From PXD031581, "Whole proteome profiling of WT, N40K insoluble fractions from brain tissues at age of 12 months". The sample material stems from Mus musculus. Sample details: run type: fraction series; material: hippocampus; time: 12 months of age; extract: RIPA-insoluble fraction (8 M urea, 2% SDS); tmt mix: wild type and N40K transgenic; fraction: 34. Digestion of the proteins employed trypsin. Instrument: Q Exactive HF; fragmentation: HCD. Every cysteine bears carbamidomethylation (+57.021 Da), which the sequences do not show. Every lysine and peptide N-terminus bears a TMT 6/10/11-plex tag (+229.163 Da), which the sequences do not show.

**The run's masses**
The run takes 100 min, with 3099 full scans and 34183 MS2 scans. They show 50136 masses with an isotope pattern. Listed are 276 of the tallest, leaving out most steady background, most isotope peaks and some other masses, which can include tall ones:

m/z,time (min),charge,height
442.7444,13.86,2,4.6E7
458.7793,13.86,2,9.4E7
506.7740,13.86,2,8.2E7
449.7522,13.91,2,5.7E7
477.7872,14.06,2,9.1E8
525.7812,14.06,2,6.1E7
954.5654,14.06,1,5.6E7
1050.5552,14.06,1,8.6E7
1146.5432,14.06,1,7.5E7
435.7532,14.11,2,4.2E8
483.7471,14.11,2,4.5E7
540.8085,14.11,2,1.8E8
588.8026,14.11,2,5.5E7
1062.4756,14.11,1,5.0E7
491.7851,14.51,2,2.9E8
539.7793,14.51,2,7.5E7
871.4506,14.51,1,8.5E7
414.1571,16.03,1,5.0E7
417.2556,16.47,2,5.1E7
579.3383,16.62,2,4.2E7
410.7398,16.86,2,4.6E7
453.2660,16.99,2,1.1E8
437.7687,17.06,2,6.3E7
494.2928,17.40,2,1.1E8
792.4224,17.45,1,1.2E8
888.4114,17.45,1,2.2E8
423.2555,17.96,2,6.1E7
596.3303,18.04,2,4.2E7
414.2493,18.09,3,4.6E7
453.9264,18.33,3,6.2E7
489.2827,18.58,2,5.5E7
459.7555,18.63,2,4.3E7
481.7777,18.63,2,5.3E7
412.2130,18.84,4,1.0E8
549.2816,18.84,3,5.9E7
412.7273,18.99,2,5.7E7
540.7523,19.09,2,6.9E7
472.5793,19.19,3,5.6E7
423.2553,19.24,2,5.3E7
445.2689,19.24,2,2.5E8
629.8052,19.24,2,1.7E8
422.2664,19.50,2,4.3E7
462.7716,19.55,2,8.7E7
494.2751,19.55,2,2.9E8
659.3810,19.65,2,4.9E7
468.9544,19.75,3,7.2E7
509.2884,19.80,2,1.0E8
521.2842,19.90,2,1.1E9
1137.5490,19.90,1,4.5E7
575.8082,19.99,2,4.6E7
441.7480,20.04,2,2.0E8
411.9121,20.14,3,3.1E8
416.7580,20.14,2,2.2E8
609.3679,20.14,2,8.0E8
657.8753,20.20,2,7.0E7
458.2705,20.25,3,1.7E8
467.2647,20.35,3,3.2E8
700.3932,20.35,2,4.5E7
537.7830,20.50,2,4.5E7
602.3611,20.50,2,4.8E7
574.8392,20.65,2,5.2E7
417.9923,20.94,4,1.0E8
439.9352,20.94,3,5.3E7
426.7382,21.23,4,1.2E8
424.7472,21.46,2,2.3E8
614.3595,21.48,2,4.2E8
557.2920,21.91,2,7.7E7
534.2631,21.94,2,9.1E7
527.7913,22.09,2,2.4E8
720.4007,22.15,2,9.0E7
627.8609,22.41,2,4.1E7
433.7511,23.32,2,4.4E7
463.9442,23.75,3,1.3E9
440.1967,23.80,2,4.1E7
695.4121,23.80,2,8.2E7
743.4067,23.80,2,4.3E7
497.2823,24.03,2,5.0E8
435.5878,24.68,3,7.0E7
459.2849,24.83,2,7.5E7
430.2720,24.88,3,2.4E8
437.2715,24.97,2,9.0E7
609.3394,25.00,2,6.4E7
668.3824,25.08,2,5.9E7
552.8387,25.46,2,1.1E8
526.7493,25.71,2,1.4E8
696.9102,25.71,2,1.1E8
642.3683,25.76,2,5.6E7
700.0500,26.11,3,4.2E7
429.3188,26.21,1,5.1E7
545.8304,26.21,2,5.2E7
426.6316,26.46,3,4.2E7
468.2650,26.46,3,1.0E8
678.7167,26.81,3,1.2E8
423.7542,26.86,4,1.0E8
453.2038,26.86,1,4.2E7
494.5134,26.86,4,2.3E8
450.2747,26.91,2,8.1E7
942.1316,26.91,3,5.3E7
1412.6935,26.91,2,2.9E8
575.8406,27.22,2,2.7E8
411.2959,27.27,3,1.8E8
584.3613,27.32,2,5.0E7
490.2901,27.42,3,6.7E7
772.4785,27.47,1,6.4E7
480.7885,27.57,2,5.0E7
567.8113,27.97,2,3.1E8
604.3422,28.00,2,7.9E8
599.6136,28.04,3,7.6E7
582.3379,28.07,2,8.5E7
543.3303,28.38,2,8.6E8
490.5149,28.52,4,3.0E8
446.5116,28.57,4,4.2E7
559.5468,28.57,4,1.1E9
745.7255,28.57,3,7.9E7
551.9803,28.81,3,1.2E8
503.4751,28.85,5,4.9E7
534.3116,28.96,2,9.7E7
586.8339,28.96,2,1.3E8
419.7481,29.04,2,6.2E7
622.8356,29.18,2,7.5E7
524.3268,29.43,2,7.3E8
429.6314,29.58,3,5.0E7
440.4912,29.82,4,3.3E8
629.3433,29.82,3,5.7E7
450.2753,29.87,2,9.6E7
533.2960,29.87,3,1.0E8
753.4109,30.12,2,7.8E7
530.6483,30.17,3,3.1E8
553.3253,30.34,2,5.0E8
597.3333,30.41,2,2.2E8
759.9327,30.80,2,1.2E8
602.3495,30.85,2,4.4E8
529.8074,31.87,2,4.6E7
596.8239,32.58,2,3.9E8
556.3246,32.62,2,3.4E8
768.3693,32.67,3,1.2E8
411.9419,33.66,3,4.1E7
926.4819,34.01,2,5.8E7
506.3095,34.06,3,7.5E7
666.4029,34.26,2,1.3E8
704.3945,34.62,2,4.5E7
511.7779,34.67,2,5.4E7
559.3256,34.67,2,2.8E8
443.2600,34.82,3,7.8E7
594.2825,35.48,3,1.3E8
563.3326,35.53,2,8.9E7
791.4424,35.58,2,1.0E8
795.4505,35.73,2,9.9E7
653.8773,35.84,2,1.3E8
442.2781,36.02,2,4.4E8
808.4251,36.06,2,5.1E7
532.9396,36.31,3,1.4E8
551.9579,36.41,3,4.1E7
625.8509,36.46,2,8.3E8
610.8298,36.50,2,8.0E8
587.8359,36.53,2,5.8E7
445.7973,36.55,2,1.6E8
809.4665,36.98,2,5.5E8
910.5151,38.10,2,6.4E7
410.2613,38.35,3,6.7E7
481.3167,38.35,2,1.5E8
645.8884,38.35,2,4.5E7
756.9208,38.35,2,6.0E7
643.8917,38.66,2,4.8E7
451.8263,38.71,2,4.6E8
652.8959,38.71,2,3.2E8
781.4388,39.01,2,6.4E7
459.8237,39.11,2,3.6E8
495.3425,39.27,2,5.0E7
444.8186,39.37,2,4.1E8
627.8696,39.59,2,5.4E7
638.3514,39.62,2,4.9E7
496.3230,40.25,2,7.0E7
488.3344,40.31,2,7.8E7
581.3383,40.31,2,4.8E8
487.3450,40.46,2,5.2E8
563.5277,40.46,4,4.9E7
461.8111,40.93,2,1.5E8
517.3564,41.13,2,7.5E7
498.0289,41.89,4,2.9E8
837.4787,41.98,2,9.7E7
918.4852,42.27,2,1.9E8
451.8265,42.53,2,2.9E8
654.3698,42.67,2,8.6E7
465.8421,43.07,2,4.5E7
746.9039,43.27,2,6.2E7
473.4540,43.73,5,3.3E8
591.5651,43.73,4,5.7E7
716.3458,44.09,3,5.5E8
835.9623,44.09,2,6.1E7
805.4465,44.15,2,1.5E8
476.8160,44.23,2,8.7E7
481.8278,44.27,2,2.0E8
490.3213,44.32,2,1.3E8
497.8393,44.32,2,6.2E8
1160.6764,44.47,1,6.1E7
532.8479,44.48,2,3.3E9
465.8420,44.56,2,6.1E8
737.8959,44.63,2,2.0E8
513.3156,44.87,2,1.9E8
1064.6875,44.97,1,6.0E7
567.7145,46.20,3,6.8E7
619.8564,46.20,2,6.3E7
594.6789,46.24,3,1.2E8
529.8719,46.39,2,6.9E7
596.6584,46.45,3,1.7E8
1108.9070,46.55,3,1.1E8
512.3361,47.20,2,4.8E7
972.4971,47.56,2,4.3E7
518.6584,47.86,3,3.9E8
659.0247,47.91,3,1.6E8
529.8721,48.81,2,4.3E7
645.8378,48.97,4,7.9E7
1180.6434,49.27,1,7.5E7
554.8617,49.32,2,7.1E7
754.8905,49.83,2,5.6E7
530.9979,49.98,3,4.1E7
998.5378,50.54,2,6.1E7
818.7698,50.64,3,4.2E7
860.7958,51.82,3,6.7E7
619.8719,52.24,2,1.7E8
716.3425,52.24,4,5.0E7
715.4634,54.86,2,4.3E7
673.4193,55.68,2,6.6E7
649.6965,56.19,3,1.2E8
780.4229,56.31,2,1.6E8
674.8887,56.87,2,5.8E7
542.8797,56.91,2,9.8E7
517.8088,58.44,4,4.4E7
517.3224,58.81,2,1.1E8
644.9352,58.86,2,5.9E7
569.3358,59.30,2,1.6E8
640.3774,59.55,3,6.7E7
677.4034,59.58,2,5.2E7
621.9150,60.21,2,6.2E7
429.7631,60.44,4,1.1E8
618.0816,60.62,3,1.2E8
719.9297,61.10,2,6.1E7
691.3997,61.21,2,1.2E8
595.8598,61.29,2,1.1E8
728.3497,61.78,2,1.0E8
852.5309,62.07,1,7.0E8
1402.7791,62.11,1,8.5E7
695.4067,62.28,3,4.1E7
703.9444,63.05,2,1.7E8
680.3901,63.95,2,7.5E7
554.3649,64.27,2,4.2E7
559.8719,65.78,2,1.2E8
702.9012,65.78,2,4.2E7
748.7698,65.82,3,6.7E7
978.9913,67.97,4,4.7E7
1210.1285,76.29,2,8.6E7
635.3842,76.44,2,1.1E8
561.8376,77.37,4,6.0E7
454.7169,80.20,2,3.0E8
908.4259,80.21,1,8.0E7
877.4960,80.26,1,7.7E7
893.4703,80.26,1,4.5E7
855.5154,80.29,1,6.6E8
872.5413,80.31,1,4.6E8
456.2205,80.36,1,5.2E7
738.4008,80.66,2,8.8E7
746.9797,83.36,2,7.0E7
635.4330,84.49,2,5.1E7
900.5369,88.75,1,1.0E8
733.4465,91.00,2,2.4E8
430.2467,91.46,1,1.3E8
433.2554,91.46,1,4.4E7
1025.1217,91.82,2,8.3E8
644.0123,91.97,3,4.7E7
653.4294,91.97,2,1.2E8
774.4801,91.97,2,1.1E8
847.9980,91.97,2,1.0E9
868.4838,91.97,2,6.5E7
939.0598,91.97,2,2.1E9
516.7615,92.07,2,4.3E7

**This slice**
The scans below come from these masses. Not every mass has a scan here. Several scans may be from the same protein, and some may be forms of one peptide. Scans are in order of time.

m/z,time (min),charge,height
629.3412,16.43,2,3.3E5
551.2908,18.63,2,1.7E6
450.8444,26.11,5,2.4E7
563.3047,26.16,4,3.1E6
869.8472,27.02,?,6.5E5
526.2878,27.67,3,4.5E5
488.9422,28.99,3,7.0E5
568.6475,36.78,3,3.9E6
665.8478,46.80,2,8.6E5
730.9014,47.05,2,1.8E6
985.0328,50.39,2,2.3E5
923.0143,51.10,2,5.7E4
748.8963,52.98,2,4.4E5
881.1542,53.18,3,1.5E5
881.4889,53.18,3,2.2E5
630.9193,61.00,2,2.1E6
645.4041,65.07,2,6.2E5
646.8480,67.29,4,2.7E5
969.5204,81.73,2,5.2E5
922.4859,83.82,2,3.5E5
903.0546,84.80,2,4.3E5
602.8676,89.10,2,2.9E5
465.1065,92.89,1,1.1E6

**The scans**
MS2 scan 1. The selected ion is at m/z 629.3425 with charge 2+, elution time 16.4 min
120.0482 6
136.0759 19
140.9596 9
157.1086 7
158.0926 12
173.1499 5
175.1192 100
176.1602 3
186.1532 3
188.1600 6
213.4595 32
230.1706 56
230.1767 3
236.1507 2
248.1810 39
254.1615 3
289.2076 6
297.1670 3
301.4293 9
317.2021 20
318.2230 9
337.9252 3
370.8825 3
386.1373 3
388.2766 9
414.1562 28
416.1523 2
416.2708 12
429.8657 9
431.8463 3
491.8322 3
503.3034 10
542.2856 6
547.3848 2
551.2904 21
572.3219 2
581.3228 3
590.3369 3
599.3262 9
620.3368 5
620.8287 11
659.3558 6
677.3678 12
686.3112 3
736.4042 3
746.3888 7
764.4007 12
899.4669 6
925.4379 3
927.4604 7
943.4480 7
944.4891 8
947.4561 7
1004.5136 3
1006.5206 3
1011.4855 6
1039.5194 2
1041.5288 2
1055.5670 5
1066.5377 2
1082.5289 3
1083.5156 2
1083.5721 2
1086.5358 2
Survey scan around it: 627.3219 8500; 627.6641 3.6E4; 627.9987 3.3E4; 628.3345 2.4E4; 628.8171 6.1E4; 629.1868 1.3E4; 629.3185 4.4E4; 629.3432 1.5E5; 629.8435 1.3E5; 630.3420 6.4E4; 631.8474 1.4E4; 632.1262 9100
Assignments:
* 136.08 = immonium Y
* 157.11 = y1-H2O+
* 158.09 = y1-NH3+
* 175.12 = y1+
* 230.17 = whole tag
* 289.21 = a1+
* 317.20 = b1+
* 388.28 = a2+
* 416.27 = b2+
* 503.30 = b3+
* 542.29 = b8++
* 572.32 = b4-H2O+
* 590.34 = b4+
* 620.34 = prec-H2O++
* 620.83 = prec-NH3++
* 659.36 = b5-H2O+
* 677.37 = b5+
* 736.40 = a6+
* 746.39 = b6-H2O+
* 764.40 = b6+
* 899.47 = a7+
* 927.46 = b7+
* 1055.57 = a8+
* 1066.54 = b8-NH3+
* 1083.57 = b8+
Rank 1: SVSSSSYRR (very high, 99%)

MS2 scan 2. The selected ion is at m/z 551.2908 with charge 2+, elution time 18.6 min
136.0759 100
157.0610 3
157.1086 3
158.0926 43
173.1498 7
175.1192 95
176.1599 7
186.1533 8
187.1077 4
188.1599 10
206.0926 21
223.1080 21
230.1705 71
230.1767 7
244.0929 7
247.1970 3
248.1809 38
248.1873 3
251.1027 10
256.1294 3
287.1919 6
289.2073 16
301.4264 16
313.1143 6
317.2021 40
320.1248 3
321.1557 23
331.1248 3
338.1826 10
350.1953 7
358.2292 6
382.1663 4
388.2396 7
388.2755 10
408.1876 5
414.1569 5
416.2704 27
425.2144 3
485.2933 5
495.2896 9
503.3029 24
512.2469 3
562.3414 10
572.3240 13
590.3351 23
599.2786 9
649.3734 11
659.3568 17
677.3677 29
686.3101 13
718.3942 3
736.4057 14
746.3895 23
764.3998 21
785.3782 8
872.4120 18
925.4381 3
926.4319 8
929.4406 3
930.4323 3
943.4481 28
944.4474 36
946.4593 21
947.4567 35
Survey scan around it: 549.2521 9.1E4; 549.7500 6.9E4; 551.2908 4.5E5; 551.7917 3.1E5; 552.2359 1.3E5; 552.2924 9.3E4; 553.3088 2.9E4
Relative to scan 1, this peptide measures about 156.10 Da lighter. Recurring here: that scan's b1+, b2+, b3+, b4+, b5+, b6+ and y1+.
Assignments:
* 136.08 = immonium Y
* 157.11 = y1-H2O+
* 158.09 = y1-NH3+
* 175.12 = y1+
* 187.11 = internal VS
* 223.11 = internal SY-CO
* 230.17 = whole tag
* 251.10 = internal SY
* 289.21 = a1+
* 317.20 = b1+
* 321.16 = y2-NH3+
* 338.18 = y2+
* 388.28 = a2+
* 408.19 = y3-NH3+
* 416.27 = b2+
* 425.21 = y3+
* 485.29 = b3-H2O+
* 503.30 = b3+
* 512.25 = y4+
* 562.34 = a4+
* 572.32 = b4-H2O+
* 590.34 = b4+
* 599.28 = y5+
* 649.37 = a5+
* 659.36 = b5-H2O+
* 677.37 = b5+
* 686.31 = y6+
* 736.41 = a6+
* 746.39 = b6-H2O+
* 764.40 = b6+
* 785.38 = y7+
Rank 1: SVSSSSYR (very high, 99%)

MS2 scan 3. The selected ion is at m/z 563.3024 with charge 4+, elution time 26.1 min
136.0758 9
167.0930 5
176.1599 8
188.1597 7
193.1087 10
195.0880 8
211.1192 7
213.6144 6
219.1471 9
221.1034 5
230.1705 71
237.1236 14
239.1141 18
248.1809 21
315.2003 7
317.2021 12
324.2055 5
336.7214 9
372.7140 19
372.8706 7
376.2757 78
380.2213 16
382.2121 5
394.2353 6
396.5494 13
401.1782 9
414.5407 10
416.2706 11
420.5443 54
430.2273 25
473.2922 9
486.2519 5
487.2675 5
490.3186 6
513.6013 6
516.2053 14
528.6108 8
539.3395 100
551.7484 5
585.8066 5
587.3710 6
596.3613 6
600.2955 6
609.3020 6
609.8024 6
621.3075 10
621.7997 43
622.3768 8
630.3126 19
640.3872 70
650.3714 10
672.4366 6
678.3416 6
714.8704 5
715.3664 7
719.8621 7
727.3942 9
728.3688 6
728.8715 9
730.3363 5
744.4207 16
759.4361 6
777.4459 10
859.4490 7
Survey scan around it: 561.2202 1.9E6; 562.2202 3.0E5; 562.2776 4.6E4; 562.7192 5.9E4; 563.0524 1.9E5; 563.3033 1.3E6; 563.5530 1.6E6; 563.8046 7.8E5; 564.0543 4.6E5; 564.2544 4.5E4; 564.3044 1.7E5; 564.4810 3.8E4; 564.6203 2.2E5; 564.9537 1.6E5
Assignments:
* 136.08 = immonium Y
* 211.12 = internal TH-CO
* 221.10 = internal TH-H2O
* 230.17 = whole tag
* 239.11 = internal TH
* 315.20 = b4++
* 317.20 = b1+
* 372.71 = b5++
* 376.28 = y1+
* 380.22 = y4-H2O++
* 401.18 = internal DRE
* 416.27 = b2+
* 420.54 = b9+++
* 430.23 = b6++
* 473.29 = b3+
* 516.21 = internal DDRE
* 539.34 = y2+
* 621.31 = b9-H2O++
* 621.80 = b9-NH3++
* 622.38 = y3-H2O+
* 630.31 = b9++
* 640.39 = y3+
* 678.34 = b10-NH3++
* 727.39 = b5-NH3+
* 728.37 = b11-H2O++
* 728.87 = b11-NH3++
* 744.42 = b5+
* 759.44 = y4-H2O+
* 777.45 = y4+
* 859.45 = b6+
Rank 1: SVGRDDREDITHTYK (very high, 99%)

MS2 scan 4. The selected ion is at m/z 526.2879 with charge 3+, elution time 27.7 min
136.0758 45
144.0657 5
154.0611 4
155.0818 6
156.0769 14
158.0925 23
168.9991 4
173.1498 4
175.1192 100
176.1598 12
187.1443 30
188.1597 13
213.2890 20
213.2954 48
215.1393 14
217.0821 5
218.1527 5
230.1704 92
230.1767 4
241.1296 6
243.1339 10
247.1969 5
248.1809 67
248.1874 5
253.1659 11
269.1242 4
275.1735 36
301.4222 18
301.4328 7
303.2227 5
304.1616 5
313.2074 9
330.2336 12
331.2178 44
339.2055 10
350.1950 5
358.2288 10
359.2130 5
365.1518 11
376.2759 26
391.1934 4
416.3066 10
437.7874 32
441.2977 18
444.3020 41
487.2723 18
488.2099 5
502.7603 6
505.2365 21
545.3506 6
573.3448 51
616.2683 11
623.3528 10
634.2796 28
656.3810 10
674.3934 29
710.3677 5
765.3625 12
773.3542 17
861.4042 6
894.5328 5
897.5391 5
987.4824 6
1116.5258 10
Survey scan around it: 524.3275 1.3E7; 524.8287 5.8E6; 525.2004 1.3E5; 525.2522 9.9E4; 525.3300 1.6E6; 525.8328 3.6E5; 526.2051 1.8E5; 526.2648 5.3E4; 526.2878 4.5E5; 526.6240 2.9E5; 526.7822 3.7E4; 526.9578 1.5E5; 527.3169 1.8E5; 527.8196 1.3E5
Assignments:
* 158.09 = y1-NH3+
* 175.12 = y1+
* 230.17 = whole tag
* 303.22 = a1+
* 304.16 = y2+
* 331.22 = b1+
* 391.19 = y3+
* 416.31 = a2+
* 444.30 = b2+
* 488.21 = y4-NH3+
* 502.76 = y8++
* 505.24 = y4+
* 545.35 = a3+
* 573.34 = b3+
* 616.27 = y5-H2O+
* 634.28 = y5+
* 656.38 = b4-H2O+
* 674.39 = b4+
* 773.35 = y6-NH3+
* 987.48 = y8-NH3+
* 1116.53 = y9-NH3+
Rank 1: TIETLRENSER (very high, 99%)

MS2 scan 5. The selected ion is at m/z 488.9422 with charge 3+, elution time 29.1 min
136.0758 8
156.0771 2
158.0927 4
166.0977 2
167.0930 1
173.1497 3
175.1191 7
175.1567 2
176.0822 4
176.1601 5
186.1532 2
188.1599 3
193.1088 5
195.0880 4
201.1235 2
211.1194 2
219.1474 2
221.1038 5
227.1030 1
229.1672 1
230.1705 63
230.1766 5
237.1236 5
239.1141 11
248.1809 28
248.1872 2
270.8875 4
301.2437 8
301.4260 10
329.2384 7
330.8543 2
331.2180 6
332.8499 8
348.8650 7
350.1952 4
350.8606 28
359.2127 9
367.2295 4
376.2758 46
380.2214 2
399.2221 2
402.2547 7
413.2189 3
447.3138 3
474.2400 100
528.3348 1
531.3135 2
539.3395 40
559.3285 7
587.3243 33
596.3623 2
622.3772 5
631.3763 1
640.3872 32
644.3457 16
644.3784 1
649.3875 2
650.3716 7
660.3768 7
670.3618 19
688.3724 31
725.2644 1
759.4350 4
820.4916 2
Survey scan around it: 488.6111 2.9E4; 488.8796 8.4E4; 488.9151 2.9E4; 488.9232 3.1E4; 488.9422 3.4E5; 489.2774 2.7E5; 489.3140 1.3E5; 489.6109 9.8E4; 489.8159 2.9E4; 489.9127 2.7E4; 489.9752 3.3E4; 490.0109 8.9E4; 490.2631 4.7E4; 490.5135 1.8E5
Compared with scan 3, the neutral mass is about 785.38 Da lighter. The peaks in common include scan 3's y1+, y2+ and y3+.
Assignments:
* 136.08 = immonium Y
* 211.12 = internal TH-CO
* 221.10 = internal TH-H2O
* 230.17 = whole tag
* 239.11 = internal TH
* 331.22 = a1+
* 359.21 = b1+
* 376.28 = y1+
* 380.22 = y4-H2O++
* 413.22 = b5++
* 474.24 = b2+
* 539.34 = y2+
* 559.33 = a3+
* 587.32 = b3+
* 622.38 = y3-H2O+
* 640.39 = y3+
* 660.38 = a4+
* 670.36 = b4-H2O+
* 688.37 = b4+
* 759.44 = y4-H2O+
Rank 1: EDITHTYK (very high, 99%)

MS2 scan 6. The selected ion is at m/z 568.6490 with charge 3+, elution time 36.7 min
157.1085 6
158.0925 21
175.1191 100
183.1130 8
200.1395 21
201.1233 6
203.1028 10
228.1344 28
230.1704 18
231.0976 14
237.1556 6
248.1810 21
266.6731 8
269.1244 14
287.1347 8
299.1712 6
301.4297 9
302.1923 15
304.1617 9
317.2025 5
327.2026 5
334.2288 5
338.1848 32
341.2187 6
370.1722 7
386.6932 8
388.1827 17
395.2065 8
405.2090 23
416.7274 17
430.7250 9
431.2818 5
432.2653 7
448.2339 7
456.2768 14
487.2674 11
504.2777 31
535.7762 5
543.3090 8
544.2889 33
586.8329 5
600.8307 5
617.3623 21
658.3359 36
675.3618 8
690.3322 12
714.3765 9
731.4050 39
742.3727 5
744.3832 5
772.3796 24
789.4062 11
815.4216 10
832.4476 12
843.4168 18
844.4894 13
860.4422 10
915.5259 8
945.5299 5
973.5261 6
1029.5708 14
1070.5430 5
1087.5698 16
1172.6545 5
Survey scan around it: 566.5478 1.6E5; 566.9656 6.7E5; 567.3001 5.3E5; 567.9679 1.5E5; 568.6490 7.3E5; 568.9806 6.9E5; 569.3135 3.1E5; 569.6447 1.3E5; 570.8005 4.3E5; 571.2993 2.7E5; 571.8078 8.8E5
Assignments:
* 157.11 = y1-H2O+
* 158.09 = y1-NH3+
* 175.12 = y1+
* 183.11 = internal VT-H2O
* 200.14 = internal LN-CO
* 201.12 = internal VT
* 203.10 = internal TE-CO
* 228.13 = internal LN
* 230.17 = whole tag
* 231.10 = internal TE
* 237.16 = b2++
* 287.13 = y2-NH3+
* 299.17 = internal NAL
* 304.16 = y2+
* 317.20 = b1+
* 327.20 = internal NLV
* 338.18 = b4++
* 341.22 = internal LNL
* 386.69 = b5-NH3++
* 388.18 = y3-NH3+
* 395.21 = b5++
* 405.21 = y3+
* 430.73 = b6++
* 456.28 = b2-NH3+
* 487.27 = b7++
* 504.28 = y4+
* 535.78 = b8-NH3++
* 543.31 = b3-NH3+
* 544.29 = b8++
* 600.83 = b9++
* 617.36 = y5+
* 658.34 = b4-NH3+
* 675.36 = b4+
* 714.38 = y6-NH3+
* 731.41 = y6+
* 772.38 = b5-NH3+
* 789.41 = b5+
* 832.45 = a6+
* 843.42 = b6-NH3+
* 844.49 = y7+
* 860.44 = b6+
* 915.53 = y8+
* 945.53 = a7+
* 973.53 = b7+
* 1029.57 = y9+
* 1070.54 = b8-NH3+
* 1087.57 = b8+
Rank 1: SRSDNALNLVTER (very high, 99%)

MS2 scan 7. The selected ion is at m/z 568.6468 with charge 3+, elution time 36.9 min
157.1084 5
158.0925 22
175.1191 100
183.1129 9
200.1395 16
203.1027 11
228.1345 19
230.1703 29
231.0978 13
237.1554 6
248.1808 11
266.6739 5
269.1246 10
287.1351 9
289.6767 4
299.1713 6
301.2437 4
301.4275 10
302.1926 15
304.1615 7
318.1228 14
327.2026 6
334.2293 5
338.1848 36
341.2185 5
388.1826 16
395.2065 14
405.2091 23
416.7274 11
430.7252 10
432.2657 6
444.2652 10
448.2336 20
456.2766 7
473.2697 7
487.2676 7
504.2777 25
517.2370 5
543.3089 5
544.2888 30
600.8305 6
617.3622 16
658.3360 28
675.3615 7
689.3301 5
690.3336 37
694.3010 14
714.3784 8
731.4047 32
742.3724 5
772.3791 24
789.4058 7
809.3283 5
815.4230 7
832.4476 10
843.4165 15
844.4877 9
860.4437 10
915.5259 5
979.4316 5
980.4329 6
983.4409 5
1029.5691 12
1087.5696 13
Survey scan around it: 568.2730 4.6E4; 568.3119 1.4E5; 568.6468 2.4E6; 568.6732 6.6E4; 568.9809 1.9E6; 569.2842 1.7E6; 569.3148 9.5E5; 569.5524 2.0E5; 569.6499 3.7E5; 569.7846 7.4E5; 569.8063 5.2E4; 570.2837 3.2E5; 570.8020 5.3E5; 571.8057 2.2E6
Same precursor as scan 6 and at about the same time. Recurring here: that scan's y2+, y3+, y4+, y5+, y6+, y7+, y8+ and y9+.
Assignments:
* 157.11 = y1-H2O+
* 158.09 = y1-NH3+
* 175.12 = y1+
* 200.14 = internal LN-CO
* 203.10 = internal TE-CO
* 228.13 = internal LN
* 230.17 = whole tag
* 231.10 = internal TE
* 237.16 = b2++
* 287.14 = y2-NH3+
* 299.17 = internal NAL
* 304.16 = y2+
* 327.20 = internal NLV
* 338.18 = b4++
* 341.22 = internal LNL
* 388.18 = y3-NH3+
* 395.21 = b5++
* 405.21 = y3+
* 430.73 = b6++
* 456.28 = b2-NH3+
* 487.27 = b7++
* 504.28 = y4+
* 543.31 = b3-NH3+
* 544.29 = b8++
* 600.83 = b9++
* 617.36 = y5+
* 658.34 = b4-NH3+
* 675.36 = b4+
* 714.38 = y6-NH3+
* 731.40 = y6+
* 772.38 = b5-NH3+
* 789.41 = b5+
* 832.45 = a6+
* 843.42 = b6-NH3+
* 844.49 = y7+
* 860.44 = b6+
* 915.53 = y8+
* 1029.57 = y9+
* 1087.57 = b8+
Rank 1: SRSDNALNLVTER (very high, 99%)

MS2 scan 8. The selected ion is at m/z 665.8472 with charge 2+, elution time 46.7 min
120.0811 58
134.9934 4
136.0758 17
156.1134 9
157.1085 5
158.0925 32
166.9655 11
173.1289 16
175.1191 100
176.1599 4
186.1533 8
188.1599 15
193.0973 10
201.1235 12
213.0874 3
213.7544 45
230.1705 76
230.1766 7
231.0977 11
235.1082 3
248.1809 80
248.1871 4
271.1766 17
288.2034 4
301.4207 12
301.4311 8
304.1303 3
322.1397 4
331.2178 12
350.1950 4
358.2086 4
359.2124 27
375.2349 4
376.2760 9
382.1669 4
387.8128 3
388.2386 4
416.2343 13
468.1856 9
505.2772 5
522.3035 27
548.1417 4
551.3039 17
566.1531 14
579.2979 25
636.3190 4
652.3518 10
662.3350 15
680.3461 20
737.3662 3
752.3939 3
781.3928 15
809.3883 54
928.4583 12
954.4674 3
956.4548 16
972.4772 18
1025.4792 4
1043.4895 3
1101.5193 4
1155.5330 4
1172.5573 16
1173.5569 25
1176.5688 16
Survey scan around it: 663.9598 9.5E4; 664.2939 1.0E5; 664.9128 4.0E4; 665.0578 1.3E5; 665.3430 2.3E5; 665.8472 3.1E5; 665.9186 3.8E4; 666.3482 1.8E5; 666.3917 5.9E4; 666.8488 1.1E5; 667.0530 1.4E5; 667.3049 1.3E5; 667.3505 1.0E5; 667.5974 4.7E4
Assignments:
* 120.08 = immonium F
* 136.08 = immonium Y
* 157.11 = y1-H2O+
* 158.09 = y1-NH3+
* 173.13 = internal SL-CO
* 175.12 = y1+
* 201.12 = internal SL
* 213.09 = internal TE-H2O
* 230.17 = whole tag
* 231.10 = internal TE
* 235.11 = internal FS
* 271.18 = y2-NH3+
* 288.20 = y2+
* 304.13 = internal GYT-H2O
* 322.14 = internal GYT
* 331.22 = a1+
* 358.21 = y3-NH3+
* 359.21 = b1+
* 375.23 = y3+
* 388.24 = a2+
* 416.23 = b2+
* 505.28 = y4-NH3+
* 522.30 = y4+
* 551.30 = a3+
* 579.30 = b3+
* 652.35 = a4+
* 662.34 = b4-H2O+
* 680.35 = b4+
* 752.39 = y6+
* 781.39 = a5+
* 809.39 = b5+
* 928.46 = a6+
* 954.47 = y8-H2O+
* 956.45 = b6+
* 972.48 = y8+
* 1025.48 = b7-H2O+
* 1043.49 = b7+
Rank 1: EGYTEFSLR (very high, 99%)

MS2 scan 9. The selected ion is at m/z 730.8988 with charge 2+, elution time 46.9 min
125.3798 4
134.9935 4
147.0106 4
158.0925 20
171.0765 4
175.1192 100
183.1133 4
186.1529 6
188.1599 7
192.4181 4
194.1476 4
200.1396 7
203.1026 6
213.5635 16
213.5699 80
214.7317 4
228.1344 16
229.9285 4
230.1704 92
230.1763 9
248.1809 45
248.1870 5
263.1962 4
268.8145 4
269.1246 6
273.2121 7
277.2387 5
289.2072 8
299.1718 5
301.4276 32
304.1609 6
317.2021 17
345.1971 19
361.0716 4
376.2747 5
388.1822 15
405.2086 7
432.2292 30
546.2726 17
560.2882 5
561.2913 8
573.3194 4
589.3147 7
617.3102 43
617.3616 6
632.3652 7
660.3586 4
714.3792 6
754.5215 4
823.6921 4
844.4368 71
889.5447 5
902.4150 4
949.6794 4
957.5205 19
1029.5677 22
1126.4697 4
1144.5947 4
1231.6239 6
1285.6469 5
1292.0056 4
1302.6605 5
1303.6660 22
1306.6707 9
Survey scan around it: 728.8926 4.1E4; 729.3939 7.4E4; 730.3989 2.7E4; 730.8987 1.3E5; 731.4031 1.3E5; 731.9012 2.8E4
Relative to scan 7, this peptide measures about 243.14 Da lighter. Recurring here: scan 7's y1+, y2+, y3+, y5+ and y9+. Moved by the same mass: scan 7's b4+ to 432.23 (b2+ here), b5+ to 546.27 (b3+ here), b6+ to 617.31 (b4+ here), b8+ to 844.44 (b6+ here).
Assignments:
* 158.09 = y1-NH3+
* 175.12 = y1+
* 200.14 = internal LN-CO
* 228.13 = internal LN
* 230.17 = whole tag
* 289.21 = a1+
* 299.17 = internal NAL
* 304.16 = y2+
* 317.20 = b1+
* 388.18 = y3-NH3+
* 405.21 = y3+
* 432.23 = b2+
* 546.27 = b3+
* 589.31 = a4+
* 617.31 = b4+
* 617.36 = y5+
* 714.38 = y6-NH3+
* 844.44 = b6+
* 957.52 = b7+
* 1029.57 = y9+
* 1144.59 = y10+
Rank 1: SDNALNLVTER (very high, 99%)

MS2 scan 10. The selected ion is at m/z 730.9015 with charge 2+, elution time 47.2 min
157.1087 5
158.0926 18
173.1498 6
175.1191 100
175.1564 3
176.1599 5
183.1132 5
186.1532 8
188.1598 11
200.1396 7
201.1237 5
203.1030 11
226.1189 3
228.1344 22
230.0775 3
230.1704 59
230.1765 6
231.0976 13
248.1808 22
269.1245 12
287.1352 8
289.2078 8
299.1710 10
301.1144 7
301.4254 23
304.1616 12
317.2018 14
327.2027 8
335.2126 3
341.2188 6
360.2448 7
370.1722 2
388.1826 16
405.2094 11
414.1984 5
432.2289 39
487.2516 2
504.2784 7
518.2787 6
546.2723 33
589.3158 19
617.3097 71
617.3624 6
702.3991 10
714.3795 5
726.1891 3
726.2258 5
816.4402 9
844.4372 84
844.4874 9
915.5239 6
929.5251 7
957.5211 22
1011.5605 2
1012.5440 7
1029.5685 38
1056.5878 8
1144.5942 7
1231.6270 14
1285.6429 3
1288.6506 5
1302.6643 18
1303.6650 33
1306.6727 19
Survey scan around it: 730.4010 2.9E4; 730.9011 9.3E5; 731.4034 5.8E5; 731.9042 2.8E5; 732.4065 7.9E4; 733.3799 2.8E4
The same precursor as scan 9 and at about the same time. Recurring here: that scan's b6+, b7+, y1+, y2+, y3+, y5+, y9+ and y10+.
Assignments:
* 157.11 = y1-H2O+
* 158.09 = y1-NH3+
* 175.12 = y1+
* 183.11 = internal VT-H2O
* 200.14 = internal LN-CO
* 201.12 = internal VT
* 203.10 = internal TE-CO
* 228.13 = internal LN
* 230.08 = internal DN
* 230.17 = whole tag
* 231.10 = internal TE
* 287.14 = y2-NH3+
* 289.21 = a1+
* 299.17 = internal NAL
* 301.11 = internal DNA
* 304.16 = y2+
* 317.20 = b1+
* 327.20 = internal NLV
* 341.22 = internal LNL
* 388.18 = y3-NH3+
* 405.21 = y3+
* 414.20 = internal DNAL
* 432.23 = b2+
* 487.25 = y4-NH3+
* 504.28 = y4+
* 518.28 = a3+
* 546.27 = b3+
* 589.32 = a4+
* 617.31 = b4+
* 617.36 = y5+
* 714.38 = y6-NH3+
* 816.44 = a6+
* 844.44 = b6+
* 844.49 = y7+
* 915.52 = y8+
* 929.53 = a7+
* 957.52 = b7+
* 1011.56 = y9-H2O+
* 1012.54 = y9-NH3+
* 1029.57 = y9+
* 1056.59 = b8+
* 1144.59 = y10+
Rank 1: SDNALNLVTER (very high, 99%)

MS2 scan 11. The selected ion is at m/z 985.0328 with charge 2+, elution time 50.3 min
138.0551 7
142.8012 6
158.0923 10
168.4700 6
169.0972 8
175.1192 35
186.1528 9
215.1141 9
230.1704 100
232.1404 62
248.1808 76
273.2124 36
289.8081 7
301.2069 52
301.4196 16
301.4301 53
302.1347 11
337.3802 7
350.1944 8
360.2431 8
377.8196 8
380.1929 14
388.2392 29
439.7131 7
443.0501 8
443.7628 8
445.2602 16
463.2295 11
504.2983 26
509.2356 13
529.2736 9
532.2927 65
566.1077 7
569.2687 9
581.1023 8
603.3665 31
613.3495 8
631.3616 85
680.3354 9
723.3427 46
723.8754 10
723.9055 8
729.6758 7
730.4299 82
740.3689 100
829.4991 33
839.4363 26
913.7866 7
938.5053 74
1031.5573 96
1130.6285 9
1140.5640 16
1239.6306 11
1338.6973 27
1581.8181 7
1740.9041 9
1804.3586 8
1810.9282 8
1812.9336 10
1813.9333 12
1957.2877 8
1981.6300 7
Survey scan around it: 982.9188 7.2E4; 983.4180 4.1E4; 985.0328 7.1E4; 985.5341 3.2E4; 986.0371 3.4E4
Assignments:
* 158.09 = y1-NH3+
* 169.10 = internal PA
* 175.12 = y1+
* 215.11 = y2-NH3+
* 230.17 = whole tag
* 232.14 = y2+
* 273.21 = a1+
* 301.21 = b1+
* 302.13 = internal VSD
* 360.24 = a2+
* 380.19 = internal PGGPA
* 388.24 = b2+
* 445.26 = b3+
* 504.30 = a4+
* 509.24 = internal PGGPAE
* 529.27 = y5+
* 532.29 = b4+
* 569.27 = y6-NH3+
* 603.37 = a5+
* 613.35 = b5-H2O+
* 631.36 = b5+
* 723.34 = y8-NH3+
* 730.43 = b6+
* 740.37 = y8+
* 829.50 = b7+
* 839.44 = y9+
* 938.51 = y10+
* 1031.56 = b9+
* 1130.63 = b10+
* 1140.56 = y12+
* 1239.63 = y13+
* 1338.70 = y14+
* 1581.82 = y17+
Rank 1: ASGSVVVSDVVPGGPAEGR (very high, 99%)

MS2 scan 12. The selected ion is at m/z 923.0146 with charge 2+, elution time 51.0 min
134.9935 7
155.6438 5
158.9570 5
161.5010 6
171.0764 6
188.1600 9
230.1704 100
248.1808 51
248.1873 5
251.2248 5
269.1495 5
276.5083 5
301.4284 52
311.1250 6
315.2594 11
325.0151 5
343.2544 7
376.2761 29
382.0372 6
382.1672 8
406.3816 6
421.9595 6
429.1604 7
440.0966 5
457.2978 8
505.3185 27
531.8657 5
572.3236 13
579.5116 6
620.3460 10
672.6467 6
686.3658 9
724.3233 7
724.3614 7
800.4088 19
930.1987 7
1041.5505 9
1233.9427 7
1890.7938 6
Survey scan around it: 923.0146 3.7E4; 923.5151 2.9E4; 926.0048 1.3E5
Assignments:
* 230.17 = whole tag
* 315.26 = a1+
* 343.25 = b1+
* 376.28 = y1+
* 457.30 = b2+
* 505.32 = y2+
* 572.32 = b3+
* 620.35 = y3+
* 686.37 = b4+
* 800.41 = b5+
* 1041.55 = b7+
Rank 1: INDNNLQAIDEK (very high, 99%)

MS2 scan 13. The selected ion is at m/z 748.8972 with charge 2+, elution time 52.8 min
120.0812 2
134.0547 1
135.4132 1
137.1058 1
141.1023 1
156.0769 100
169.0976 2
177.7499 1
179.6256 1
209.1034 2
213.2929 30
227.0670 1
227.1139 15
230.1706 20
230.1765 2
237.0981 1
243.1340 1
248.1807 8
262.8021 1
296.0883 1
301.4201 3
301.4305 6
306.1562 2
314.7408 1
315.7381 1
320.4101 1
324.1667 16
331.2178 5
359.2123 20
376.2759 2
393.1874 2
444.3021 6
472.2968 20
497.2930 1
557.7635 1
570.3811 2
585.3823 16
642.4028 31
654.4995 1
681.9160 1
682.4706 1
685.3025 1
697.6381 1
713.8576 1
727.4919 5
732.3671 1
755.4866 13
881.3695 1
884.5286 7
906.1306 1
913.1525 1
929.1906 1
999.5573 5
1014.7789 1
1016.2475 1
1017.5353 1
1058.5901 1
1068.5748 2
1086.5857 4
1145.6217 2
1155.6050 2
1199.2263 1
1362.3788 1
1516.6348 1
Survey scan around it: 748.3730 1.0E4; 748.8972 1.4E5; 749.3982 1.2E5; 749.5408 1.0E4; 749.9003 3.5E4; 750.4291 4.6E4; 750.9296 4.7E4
Assignments:
* 141.10 = internal PA-CO
* 156.08 = y1+
* 169.10 = internal PA
* 209.10 = y2-H2O+
* 227.11 = y2+
* 230.17 = whole tag
* 243.13 = internal LE
* 306.16 = y3-H2O+
* 324.17 = y3+
* 331.22 = a1+
* 359.21 = b1+
* 393.19 = y4-H2O+
* 444.30 = a2+
* 472.30 = b2+
* 585.38 = b3+
* 642.40 = b4+
* 727.49 = a5+
* 755.49 = b5+
* 884.53 = b6+
* 999.56 = b7+
* 1058.59 = a8+
* 1068.57 = b8-H2O+
* 1086.59 = b8+
* 1155.61 = b9-H2O+
Rank 1: ELLGLEDSSPAH (very high, 99%)

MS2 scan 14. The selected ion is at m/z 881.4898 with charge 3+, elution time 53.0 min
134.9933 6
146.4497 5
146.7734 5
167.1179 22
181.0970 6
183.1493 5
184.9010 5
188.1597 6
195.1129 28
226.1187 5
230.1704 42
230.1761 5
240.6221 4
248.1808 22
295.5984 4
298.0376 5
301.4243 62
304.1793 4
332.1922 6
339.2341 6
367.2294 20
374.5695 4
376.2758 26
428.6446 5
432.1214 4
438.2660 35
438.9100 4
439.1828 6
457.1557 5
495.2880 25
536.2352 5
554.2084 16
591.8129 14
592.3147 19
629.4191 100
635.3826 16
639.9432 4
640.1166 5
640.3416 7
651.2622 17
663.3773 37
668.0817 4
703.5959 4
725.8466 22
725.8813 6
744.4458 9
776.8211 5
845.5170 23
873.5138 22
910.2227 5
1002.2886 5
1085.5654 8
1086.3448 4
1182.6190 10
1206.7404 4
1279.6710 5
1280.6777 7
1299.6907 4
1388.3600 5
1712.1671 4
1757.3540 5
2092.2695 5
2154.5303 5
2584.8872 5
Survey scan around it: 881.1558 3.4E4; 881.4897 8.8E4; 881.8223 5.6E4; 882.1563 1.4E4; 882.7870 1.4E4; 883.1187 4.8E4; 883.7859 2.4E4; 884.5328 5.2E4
Assignments:
* 167.12 = internal PP-CO
* 195.11 = internal PP
* 226.12 = internal AGP
* 230.17 = whole tag
* 332.19 = b5++
* 339.23 = a1+
* 367.23 = b1+
* 376.28 = y1+
* 438.27 = b2+
* 439.18 = internal PPED
* 457.16 = internal PEDD
* 495.29 = b3+
* 536.24 = internal PPPED
* 554.21 = internal PPEDD
* 591.81 = y9++
* 592.31 = y9++ 13C
* 629.42 = y4+
* 635.38 = a5+
* 640.34 = y10++
* 651.26 = internal PPPEDD
* 663.38 = b5+
* 744.45 = y5+
* 845.52 = a7+
* 873.51 = b7+
* 1085.57 = y8+
* 1182.62 = y9+
* 1279.67 = y10+
* 1280.68 = y10+ 13C
Rank 1: HAGPAPIPTPPPPPPEDDPGVK picked at isotope +1 (very high, 99%)

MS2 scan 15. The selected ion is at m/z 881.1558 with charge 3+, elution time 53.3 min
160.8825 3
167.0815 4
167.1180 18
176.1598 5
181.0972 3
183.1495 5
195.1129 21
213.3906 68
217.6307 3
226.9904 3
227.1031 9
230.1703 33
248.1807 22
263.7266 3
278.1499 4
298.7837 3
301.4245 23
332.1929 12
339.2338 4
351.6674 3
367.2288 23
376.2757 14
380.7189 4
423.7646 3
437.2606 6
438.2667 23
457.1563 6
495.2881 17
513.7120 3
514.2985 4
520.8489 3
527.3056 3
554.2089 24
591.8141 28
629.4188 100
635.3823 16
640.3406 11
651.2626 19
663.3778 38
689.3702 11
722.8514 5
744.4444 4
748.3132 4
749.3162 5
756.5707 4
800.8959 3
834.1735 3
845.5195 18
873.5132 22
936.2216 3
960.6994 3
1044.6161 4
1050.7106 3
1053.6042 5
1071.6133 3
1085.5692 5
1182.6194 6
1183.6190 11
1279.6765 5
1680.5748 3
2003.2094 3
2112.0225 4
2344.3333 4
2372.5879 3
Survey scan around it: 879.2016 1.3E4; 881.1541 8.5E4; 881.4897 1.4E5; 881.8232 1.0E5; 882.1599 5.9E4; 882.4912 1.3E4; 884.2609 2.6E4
Assignments:
* 167.12 = internal PP-CO
* 195.11 = internal PP
* 227.10 = internal PE
* 230.17 = whole tag
* 332.19 = b5++
* 339.23 = a1+
* 367.23 = b1+
* 376.28 = y1+
* 380.72 = b6++
* 437.26 = b7++
* 438.27 = b2+
* 457.16 = internal PEDD
* 495.29 = b3+
* 527.31 = b9-H2O++
* 554.21 = internal PPEDD
* 591.81 = y9++
* 629.42 = y4+
* 635.38 = a5+
* 640.34 = y10++
* 651.26 = internal PPPEDD
* 663.38 = b5+
* 744.44 = y5+
* 845.52 = a7+
* 873.51 = b7+
* 1053.60 = b9-H2O+
* 1071.61 = b9+
* 1085.57 = y8+
* 1182.62 = y9+
* 1279.68 = y10+
Rank 1: HAGPAPIPTPPPPPPEDDPGVK (very high, 99%)

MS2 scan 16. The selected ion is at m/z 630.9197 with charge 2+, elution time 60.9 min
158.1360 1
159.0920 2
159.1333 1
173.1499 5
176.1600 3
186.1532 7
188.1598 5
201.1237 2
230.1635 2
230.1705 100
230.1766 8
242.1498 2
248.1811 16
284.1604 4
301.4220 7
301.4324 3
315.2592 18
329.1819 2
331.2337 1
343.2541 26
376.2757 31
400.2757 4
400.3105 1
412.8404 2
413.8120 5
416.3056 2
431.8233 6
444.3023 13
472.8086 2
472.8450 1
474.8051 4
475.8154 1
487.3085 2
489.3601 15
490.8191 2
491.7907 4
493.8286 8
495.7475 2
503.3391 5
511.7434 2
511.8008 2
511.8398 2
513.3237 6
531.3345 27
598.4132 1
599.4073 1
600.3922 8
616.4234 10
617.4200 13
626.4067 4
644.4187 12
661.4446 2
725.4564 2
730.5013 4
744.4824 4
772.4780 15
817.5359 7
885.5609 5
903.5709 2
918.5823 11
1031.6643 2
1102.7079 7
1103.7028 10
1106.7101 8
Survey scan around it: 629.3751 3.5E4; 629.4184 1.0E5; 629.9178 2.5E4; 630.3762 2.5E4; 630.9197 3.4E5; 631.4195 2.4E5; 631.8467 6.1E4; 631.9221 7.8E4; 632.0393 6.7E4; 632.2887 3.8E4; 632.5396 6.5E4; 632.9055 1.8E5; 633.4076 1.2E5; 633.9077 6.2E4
Assignments:
* 201.12 = internal SI
* 230.17 = whole tag
* 242.15 = internal IQ
* 315.26 = a1+
* 329.18 = internal SIQ
* 343.25 = b1+
* 376.28 = y1+
* 416.31 = a2+
* 444.30 = b2+
* 489.36 = y2+
* 503.34 = a3+
* 513.32 = b3-H2O+
* 531.33 = b3+
* 599.41 = y3-H2O+
* 600.39 = y3-NH3+
* 616.42 = a4+
* 617.42 = y3+
* 626.41 = b4-H2O+
* 644.42 = b4+
* 730.50 = y4+
* 744.48 = a5+
* 772.48 = b5+
* 817.54 = y5+
* 885.56 = b6+
* 918.58 = y6+
Rank 1: LTSIQLK (very high, 99%)

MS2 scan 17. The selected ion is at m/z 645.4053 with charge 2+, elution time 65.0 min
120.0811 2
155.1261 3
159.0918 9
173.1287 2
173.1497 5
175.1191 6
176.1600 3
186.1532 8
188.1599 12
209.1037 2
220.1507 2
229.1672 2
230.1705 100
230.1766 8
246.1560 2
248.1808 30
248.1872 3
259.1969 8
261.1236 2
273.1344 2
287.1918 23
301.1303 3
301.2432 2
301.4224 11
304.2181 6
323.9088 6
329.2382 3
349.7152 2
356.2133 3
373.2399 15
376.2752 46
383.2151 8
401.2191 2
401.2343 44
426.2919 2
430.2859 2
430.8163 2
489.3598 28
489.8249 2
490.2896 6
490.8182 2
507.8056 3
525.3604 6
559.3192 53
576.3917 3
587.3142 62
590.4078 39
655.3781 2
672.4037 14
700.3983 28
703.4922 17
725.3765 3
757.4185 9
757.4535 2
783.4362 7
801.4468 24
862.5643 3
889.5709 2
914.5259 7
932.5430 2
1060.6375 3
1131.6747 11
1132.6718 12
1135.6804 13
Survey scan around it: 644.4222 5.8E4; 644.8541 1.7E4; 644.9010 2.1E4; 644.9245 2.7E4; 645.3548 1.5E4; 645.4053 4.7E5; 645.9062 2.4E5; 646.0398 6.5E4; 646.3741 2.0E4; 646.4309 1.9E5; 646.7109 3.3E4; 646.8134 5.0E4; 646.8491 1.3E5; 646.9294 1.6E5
Assignments:
* 159.09 = immonium W
* 230.17 = whole tag
* 259.20 = a1+
* 273.13 = internal NW-CO
* 287.19 = b1+
* 301.13 = internal NW
* 373.24 = a2+
* 376.28 = y1+
* 401.22 = internal WIT
* 401.23 = b2+
* 489.36 = y2+
* 559.32 = a3+
* 587.31 = b3+
* 590.41 = y3+
* 672.40 = a4+
* 700.40 = b4+
* 703.49 = y4+
* 783.44 = b5-H2O+
* 801.45 = b5+
* 889.57 = y5+
* 914.53 = b6+
Rank 1: GNWITLK (very high, 99%)

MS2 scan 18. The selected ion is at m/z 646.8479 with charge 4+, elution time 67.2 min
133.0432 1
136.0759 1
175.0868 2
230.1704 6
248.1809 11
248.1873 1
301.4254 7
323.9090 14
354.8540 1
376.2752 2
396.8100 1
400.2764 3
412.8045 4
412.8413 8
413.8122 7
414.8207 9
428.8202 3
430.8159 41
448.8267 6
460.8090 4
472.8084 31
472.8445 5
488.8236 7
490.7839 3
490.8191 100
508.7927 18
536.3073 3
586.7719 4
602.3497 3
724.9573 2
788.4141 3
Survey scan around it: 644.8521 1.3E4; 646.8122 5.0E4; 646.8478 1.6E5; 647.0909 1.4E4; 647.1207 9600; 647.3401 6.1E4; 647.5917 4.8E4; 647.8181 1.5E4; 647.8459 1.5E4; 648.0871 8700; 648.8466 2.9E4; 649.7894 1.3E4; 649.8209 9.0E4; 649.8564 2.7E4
Assignments: -
Rank 1: unassigned

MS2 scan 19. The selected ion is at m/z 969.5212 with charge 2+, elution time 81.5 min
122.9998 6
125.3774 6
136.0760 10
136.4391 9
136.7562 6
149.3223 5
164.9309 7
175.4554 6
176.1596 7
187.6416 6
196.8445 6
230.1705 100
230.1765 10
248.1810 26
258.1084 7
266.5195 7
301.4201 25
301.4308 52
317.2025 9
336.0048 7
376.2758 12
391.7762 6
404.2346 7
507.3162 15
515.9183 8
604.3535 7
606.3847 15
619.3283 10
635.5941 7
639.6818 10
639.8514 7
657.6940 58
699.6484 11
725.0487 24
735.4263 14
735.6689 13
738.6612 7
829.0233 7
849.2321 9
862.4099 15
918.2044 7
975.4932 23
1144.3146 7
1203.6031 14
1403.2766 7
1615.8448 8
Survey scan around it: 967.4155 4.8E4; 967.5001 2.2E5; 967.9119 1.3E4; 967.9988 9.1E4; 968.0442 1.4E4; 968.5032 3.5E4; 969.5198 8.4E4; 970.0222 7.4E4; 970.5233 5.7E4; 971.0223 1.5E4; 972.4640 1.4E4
Assignments:
* 230.17 = whole tag
* 317.20 = b1+
* 376.28 = y1+
* 404.23 = b2+
* 507.32 = y2+
* 606.38 = y3+
* 619.33 = b4+
* 735.43 = y4+
* 862.41 = b6+
* 975.49 = b7+
* 1203.60 = b9+
Rank 1: SSSQENLLDEVMK (very high, 99%)

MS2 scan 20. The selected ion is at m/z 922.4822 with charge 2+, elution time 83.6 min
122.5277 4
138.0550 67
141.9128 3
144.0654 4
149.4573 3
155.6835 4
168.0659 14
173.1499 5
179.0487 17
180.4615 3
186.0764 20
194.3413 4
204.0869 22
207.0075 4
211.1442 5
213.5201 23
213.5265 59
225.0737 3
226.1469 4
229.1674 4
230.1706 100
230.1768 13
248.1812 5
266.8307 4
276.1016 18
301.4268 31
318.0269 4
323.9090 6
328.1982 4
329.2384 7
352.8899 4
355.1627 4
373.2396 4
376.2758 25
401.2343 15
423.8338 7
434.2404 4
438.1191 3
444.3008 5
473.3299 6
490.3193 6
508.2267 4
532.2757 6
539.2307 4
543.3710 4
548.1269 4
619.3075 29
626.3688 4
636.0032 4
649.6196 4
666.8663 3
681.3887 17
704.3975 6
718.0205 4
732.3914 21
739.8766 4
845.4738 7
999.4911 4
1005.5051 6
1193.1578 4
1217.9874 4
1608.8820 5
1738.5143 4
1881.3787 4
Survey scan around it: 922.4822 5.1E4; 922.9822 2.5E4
Assignments:
* 230.17 = whole tag
* 373.24 = a2+
* 376.28 = y1+
* 401.23 = b2+
* 490.32 = y2+
* 532.28 = b3+
* 619.31 = b4+
* 704.40 = a5+
* 732.39 = b5+
* 845.47 = b6+
* 999.49 = y5+
* 1005.51 = b7+
Rank 1: GNMSLICWYNK (very high, 99%)

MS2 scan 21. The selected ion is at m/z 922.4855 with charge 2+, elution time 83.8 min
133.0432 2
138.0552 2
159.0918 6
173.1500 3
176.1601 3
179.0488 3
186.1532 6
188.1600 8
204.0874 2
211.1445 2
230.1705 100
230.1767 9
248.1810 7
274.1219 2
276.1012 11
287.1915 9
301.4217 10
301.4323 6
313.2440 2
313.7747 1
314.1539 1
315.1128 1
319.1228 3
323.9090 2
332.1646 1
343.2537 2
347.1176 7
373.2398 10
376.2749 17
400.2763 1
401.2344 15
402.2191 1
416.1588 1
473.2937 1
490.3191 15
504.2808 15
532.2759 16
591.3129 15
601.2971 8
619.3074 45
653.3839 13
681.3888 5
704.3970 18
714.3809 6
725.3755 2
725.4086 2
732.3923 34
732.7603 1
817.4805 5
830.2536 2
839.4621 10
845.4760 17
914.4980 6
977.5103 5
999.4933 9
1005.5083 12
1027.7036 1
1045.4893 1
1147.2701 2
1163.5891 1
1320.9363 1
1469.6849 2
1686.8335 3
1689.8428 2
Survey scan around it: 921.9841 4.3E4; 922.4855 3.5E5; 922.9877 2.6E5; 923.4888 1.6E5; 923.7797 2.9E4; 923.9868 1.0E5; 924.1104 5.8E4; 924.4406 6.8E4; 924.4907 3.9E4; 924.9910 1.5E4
The same precursor as scan 20 and at about the same time. The peaks in common include that scan's b3+, b4+, b5+, b6+, b7+, y1+, y2+ and y5+.
Assignments:
* 133.04 = immonium C(cam)
* 159.09 = immonium W
* 230.17 = whole tag
* 274.12 = internal IC
* 287.19 = b1+
* 314.15 = internal MSL-H2O
* 319.12 = internal CW-CO
* 332.16 = internal MSL
* 347.12 = internal CW
* 373.24 = a2+
* 376.27 = y1+
* 401.23 = b2+
* 473.29 = y2-NH3+
* 490.32 = y2+
* 504.28 = a3+
* 532.28 = b3+
* 591.31 = a4+
* 601.30 = b4-H2O+
* 619.31 = b4+
* 653.38 = y3+
* 704.40 = a5+
* 714.38 = b5-H2O+
* 732.39 = b5+
* 817.48 = a6+
* 839.46 = y4+
* 845.48 = b6+
* 977.51 = a7+
* 999.49 = y5+
* 1005.51 = b7+
Rank 1: GNMSLICWYNK (very high, 99%)

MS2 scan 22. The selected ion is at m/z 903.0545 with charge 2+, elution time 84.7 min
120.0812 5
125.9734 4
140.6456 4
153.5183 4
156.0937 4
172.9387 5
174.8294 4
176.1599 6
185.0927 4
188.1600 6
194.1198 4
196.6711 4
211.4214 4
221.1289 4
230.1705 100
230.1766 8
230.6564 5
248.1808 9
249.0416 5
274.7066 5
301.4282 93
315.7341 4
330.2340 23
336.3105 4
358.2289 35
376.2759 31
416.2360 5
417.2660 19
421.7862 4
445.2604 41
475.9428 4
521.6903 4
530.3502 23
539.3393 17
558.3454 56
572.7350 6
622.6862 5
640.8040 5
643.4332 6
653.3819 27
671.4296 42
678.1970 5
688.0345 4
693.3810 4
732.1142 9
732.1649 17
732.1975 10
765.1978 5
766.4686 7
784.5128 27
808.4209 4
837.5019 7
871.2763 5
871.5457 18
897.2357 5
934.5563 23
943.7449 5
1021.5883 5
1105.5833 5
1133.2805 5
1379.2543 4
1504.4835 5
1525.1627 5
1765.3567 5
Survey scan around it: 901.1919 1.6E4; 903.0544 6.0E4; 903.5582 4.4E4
Assignments:
* 185.09 = internal SP
* 230.17 = whole tag
* 330.23 = a1+
* 358.23 = b1+
* 376.28 = y1+
* 417.27 = a2+
* 445.26 = b2+
* 530.35 = a3+
* 539.34 = y2+
* 558.35 = b3+
* 643.43 = a4+
* 653.38 = y3+
* 671.43 = b4+
* 766.47 = y4+
* 784.51 = b5+
* 837.50 = y5+
* 871.55 = b6+
* 934.56 = y6+
* 1021.59 = y7+
Rank 1: QSLLLSPALNYK (very high, 99%)

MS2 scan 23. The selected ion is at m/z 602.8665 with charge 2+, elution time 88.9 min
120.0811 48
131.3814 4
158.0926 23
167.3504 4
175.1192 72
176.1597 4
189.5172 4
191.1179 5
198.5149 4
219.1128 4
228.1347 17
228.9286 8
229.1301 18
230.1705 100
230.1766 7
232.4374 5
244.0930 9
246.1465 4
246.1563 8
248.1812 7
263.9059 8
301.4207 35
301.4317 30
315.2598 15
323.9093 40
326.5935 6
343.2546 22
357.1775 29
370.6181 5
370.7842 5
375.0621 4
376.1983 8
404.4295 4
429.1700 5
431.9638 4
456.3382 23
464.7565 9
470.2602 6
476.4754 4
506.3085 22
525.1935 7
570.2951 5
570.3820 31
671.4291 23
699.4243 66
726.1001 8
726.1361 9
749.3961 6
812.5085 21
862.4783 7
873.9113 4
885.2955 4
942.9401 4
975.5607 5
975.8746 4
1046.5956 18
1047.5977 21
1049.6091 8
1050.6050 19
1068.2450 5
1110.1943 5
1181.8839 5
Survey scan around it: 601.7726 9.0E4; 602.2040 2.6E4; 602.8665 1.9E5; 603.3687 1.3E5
Assignments:
* 120.08 = immonium F
* 158.09 = y1-NH3+
* 175.12 = y1+
* 191.12 = internal FA-CO
* 219.11 = internal FA
* 228.13 = internal LN
* 229.13 = y2-NH3+
* 230.17 = whole tag
* 244.09 = internal NE
* 246.16 = y2+
* 315.26 = a1+
* 343.25 = b1+
* 357.18 = internal LNE
* 376.20 = y3-NH3+
* 456.34 = b2+
* 470.26 = internal LNEL
* 506.31 = y4+
* 570.38 = b3+
* 671.43 = a4+
* 699.42 = b4+
* 749.40 = y6+
* 812.51 = b5+
* 862.48 = y7+
Rank 1: LLNELFAR (very high, 99%)

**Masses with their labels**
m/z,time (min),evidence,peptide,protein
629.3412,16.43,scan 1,SVSSSSYRR,Vim
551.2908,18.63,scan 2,SVSSSSYR,Vim
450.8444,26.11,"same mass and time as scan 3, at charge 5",SVGRDDREDITHTYK,Tgm2
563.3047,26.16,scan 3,SVGRDDREDITHTYK,Tgm2
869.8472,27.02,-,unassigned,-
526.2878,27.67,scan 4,TIETLRENSER,Ccdc88a
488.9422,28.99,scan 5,EDITHTYK,Tgm2
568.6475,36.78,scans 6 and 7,SRSDNALNLVTER,Prickle1
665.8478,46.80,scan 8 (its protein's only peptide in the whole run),EGYTEFSLR,Spon1 (rests on one peptide)
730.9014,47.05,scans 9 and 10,SDNALNLVTER,Prickle1
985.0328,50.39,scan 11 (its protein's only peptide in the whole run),ASGSVVVSDVVPGGPAEGR,Tjp3 (rests on one peptide)
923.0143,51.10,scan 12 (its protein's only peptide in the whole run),INDNNLQAIDEK,Ecm2 (rests on one peptide)
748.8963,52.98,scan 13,ELLGLEDSSPAH,Pgbd5
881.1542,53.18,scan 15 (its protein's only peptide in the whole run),HAGPAPIPTPPPPPPEDDPGVK,Abhd8 (rests on one peptide)
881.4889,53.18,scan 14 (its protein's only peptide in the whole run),HAGPAPIPTPPPPPPEDDPGVK picked at isotope +1,Abhd8 (rests on one peptide)
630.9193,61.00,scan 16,LTSIQLK,Ccdc88a
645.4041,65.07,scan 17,GNWITLK,Ccdc88a
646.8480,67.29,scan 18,unassigned,-
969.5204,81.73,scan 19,SSSQENLLDEVMK,Ccdc88a
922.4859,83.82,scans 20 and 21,GNMSLICWYNK,Pgbd5
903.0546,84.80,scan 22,QSLLLSPALNYK,Prickle1
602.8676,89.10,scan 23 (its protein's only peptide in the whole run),LLNELFAR,Adcy3 (rests on one peptide)
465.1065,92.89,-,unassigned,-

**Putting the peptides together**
- Scans 1 and 2: 2 peptides of Vimentin (Vim, P20152). These scans cover residues 5-13 of its 466 residues.
- Scans 3 and 5: 2 peptides of Protein-glutamine gamma-glutamyltransferase 2 (Tgm2, P21981). These scans cover residues 430-444 of its 686 residues.
- Scans 4, 16, 17 and 19: 4 peptides of Girdin (Ccdc88a, Q5SNZ0). These scans cover residues 541-551, 1393-1399 and 1695-1714 of its 1873 residues.
- Scans 6, 7, 9, 10 and 22: 3 peptides of Prickle-like protein 1 (Prickle1, Q3U5C7). These scans cover residues 348-359 and 682-694 of its 832 residues.
- Scans 13, 20 and 21: 2 peptides of PiggyBac transposable element-derived protein 5 (Pgbd5, D3YZI9). These scans cover residues 398-408 and 512-523 of its 523 residues.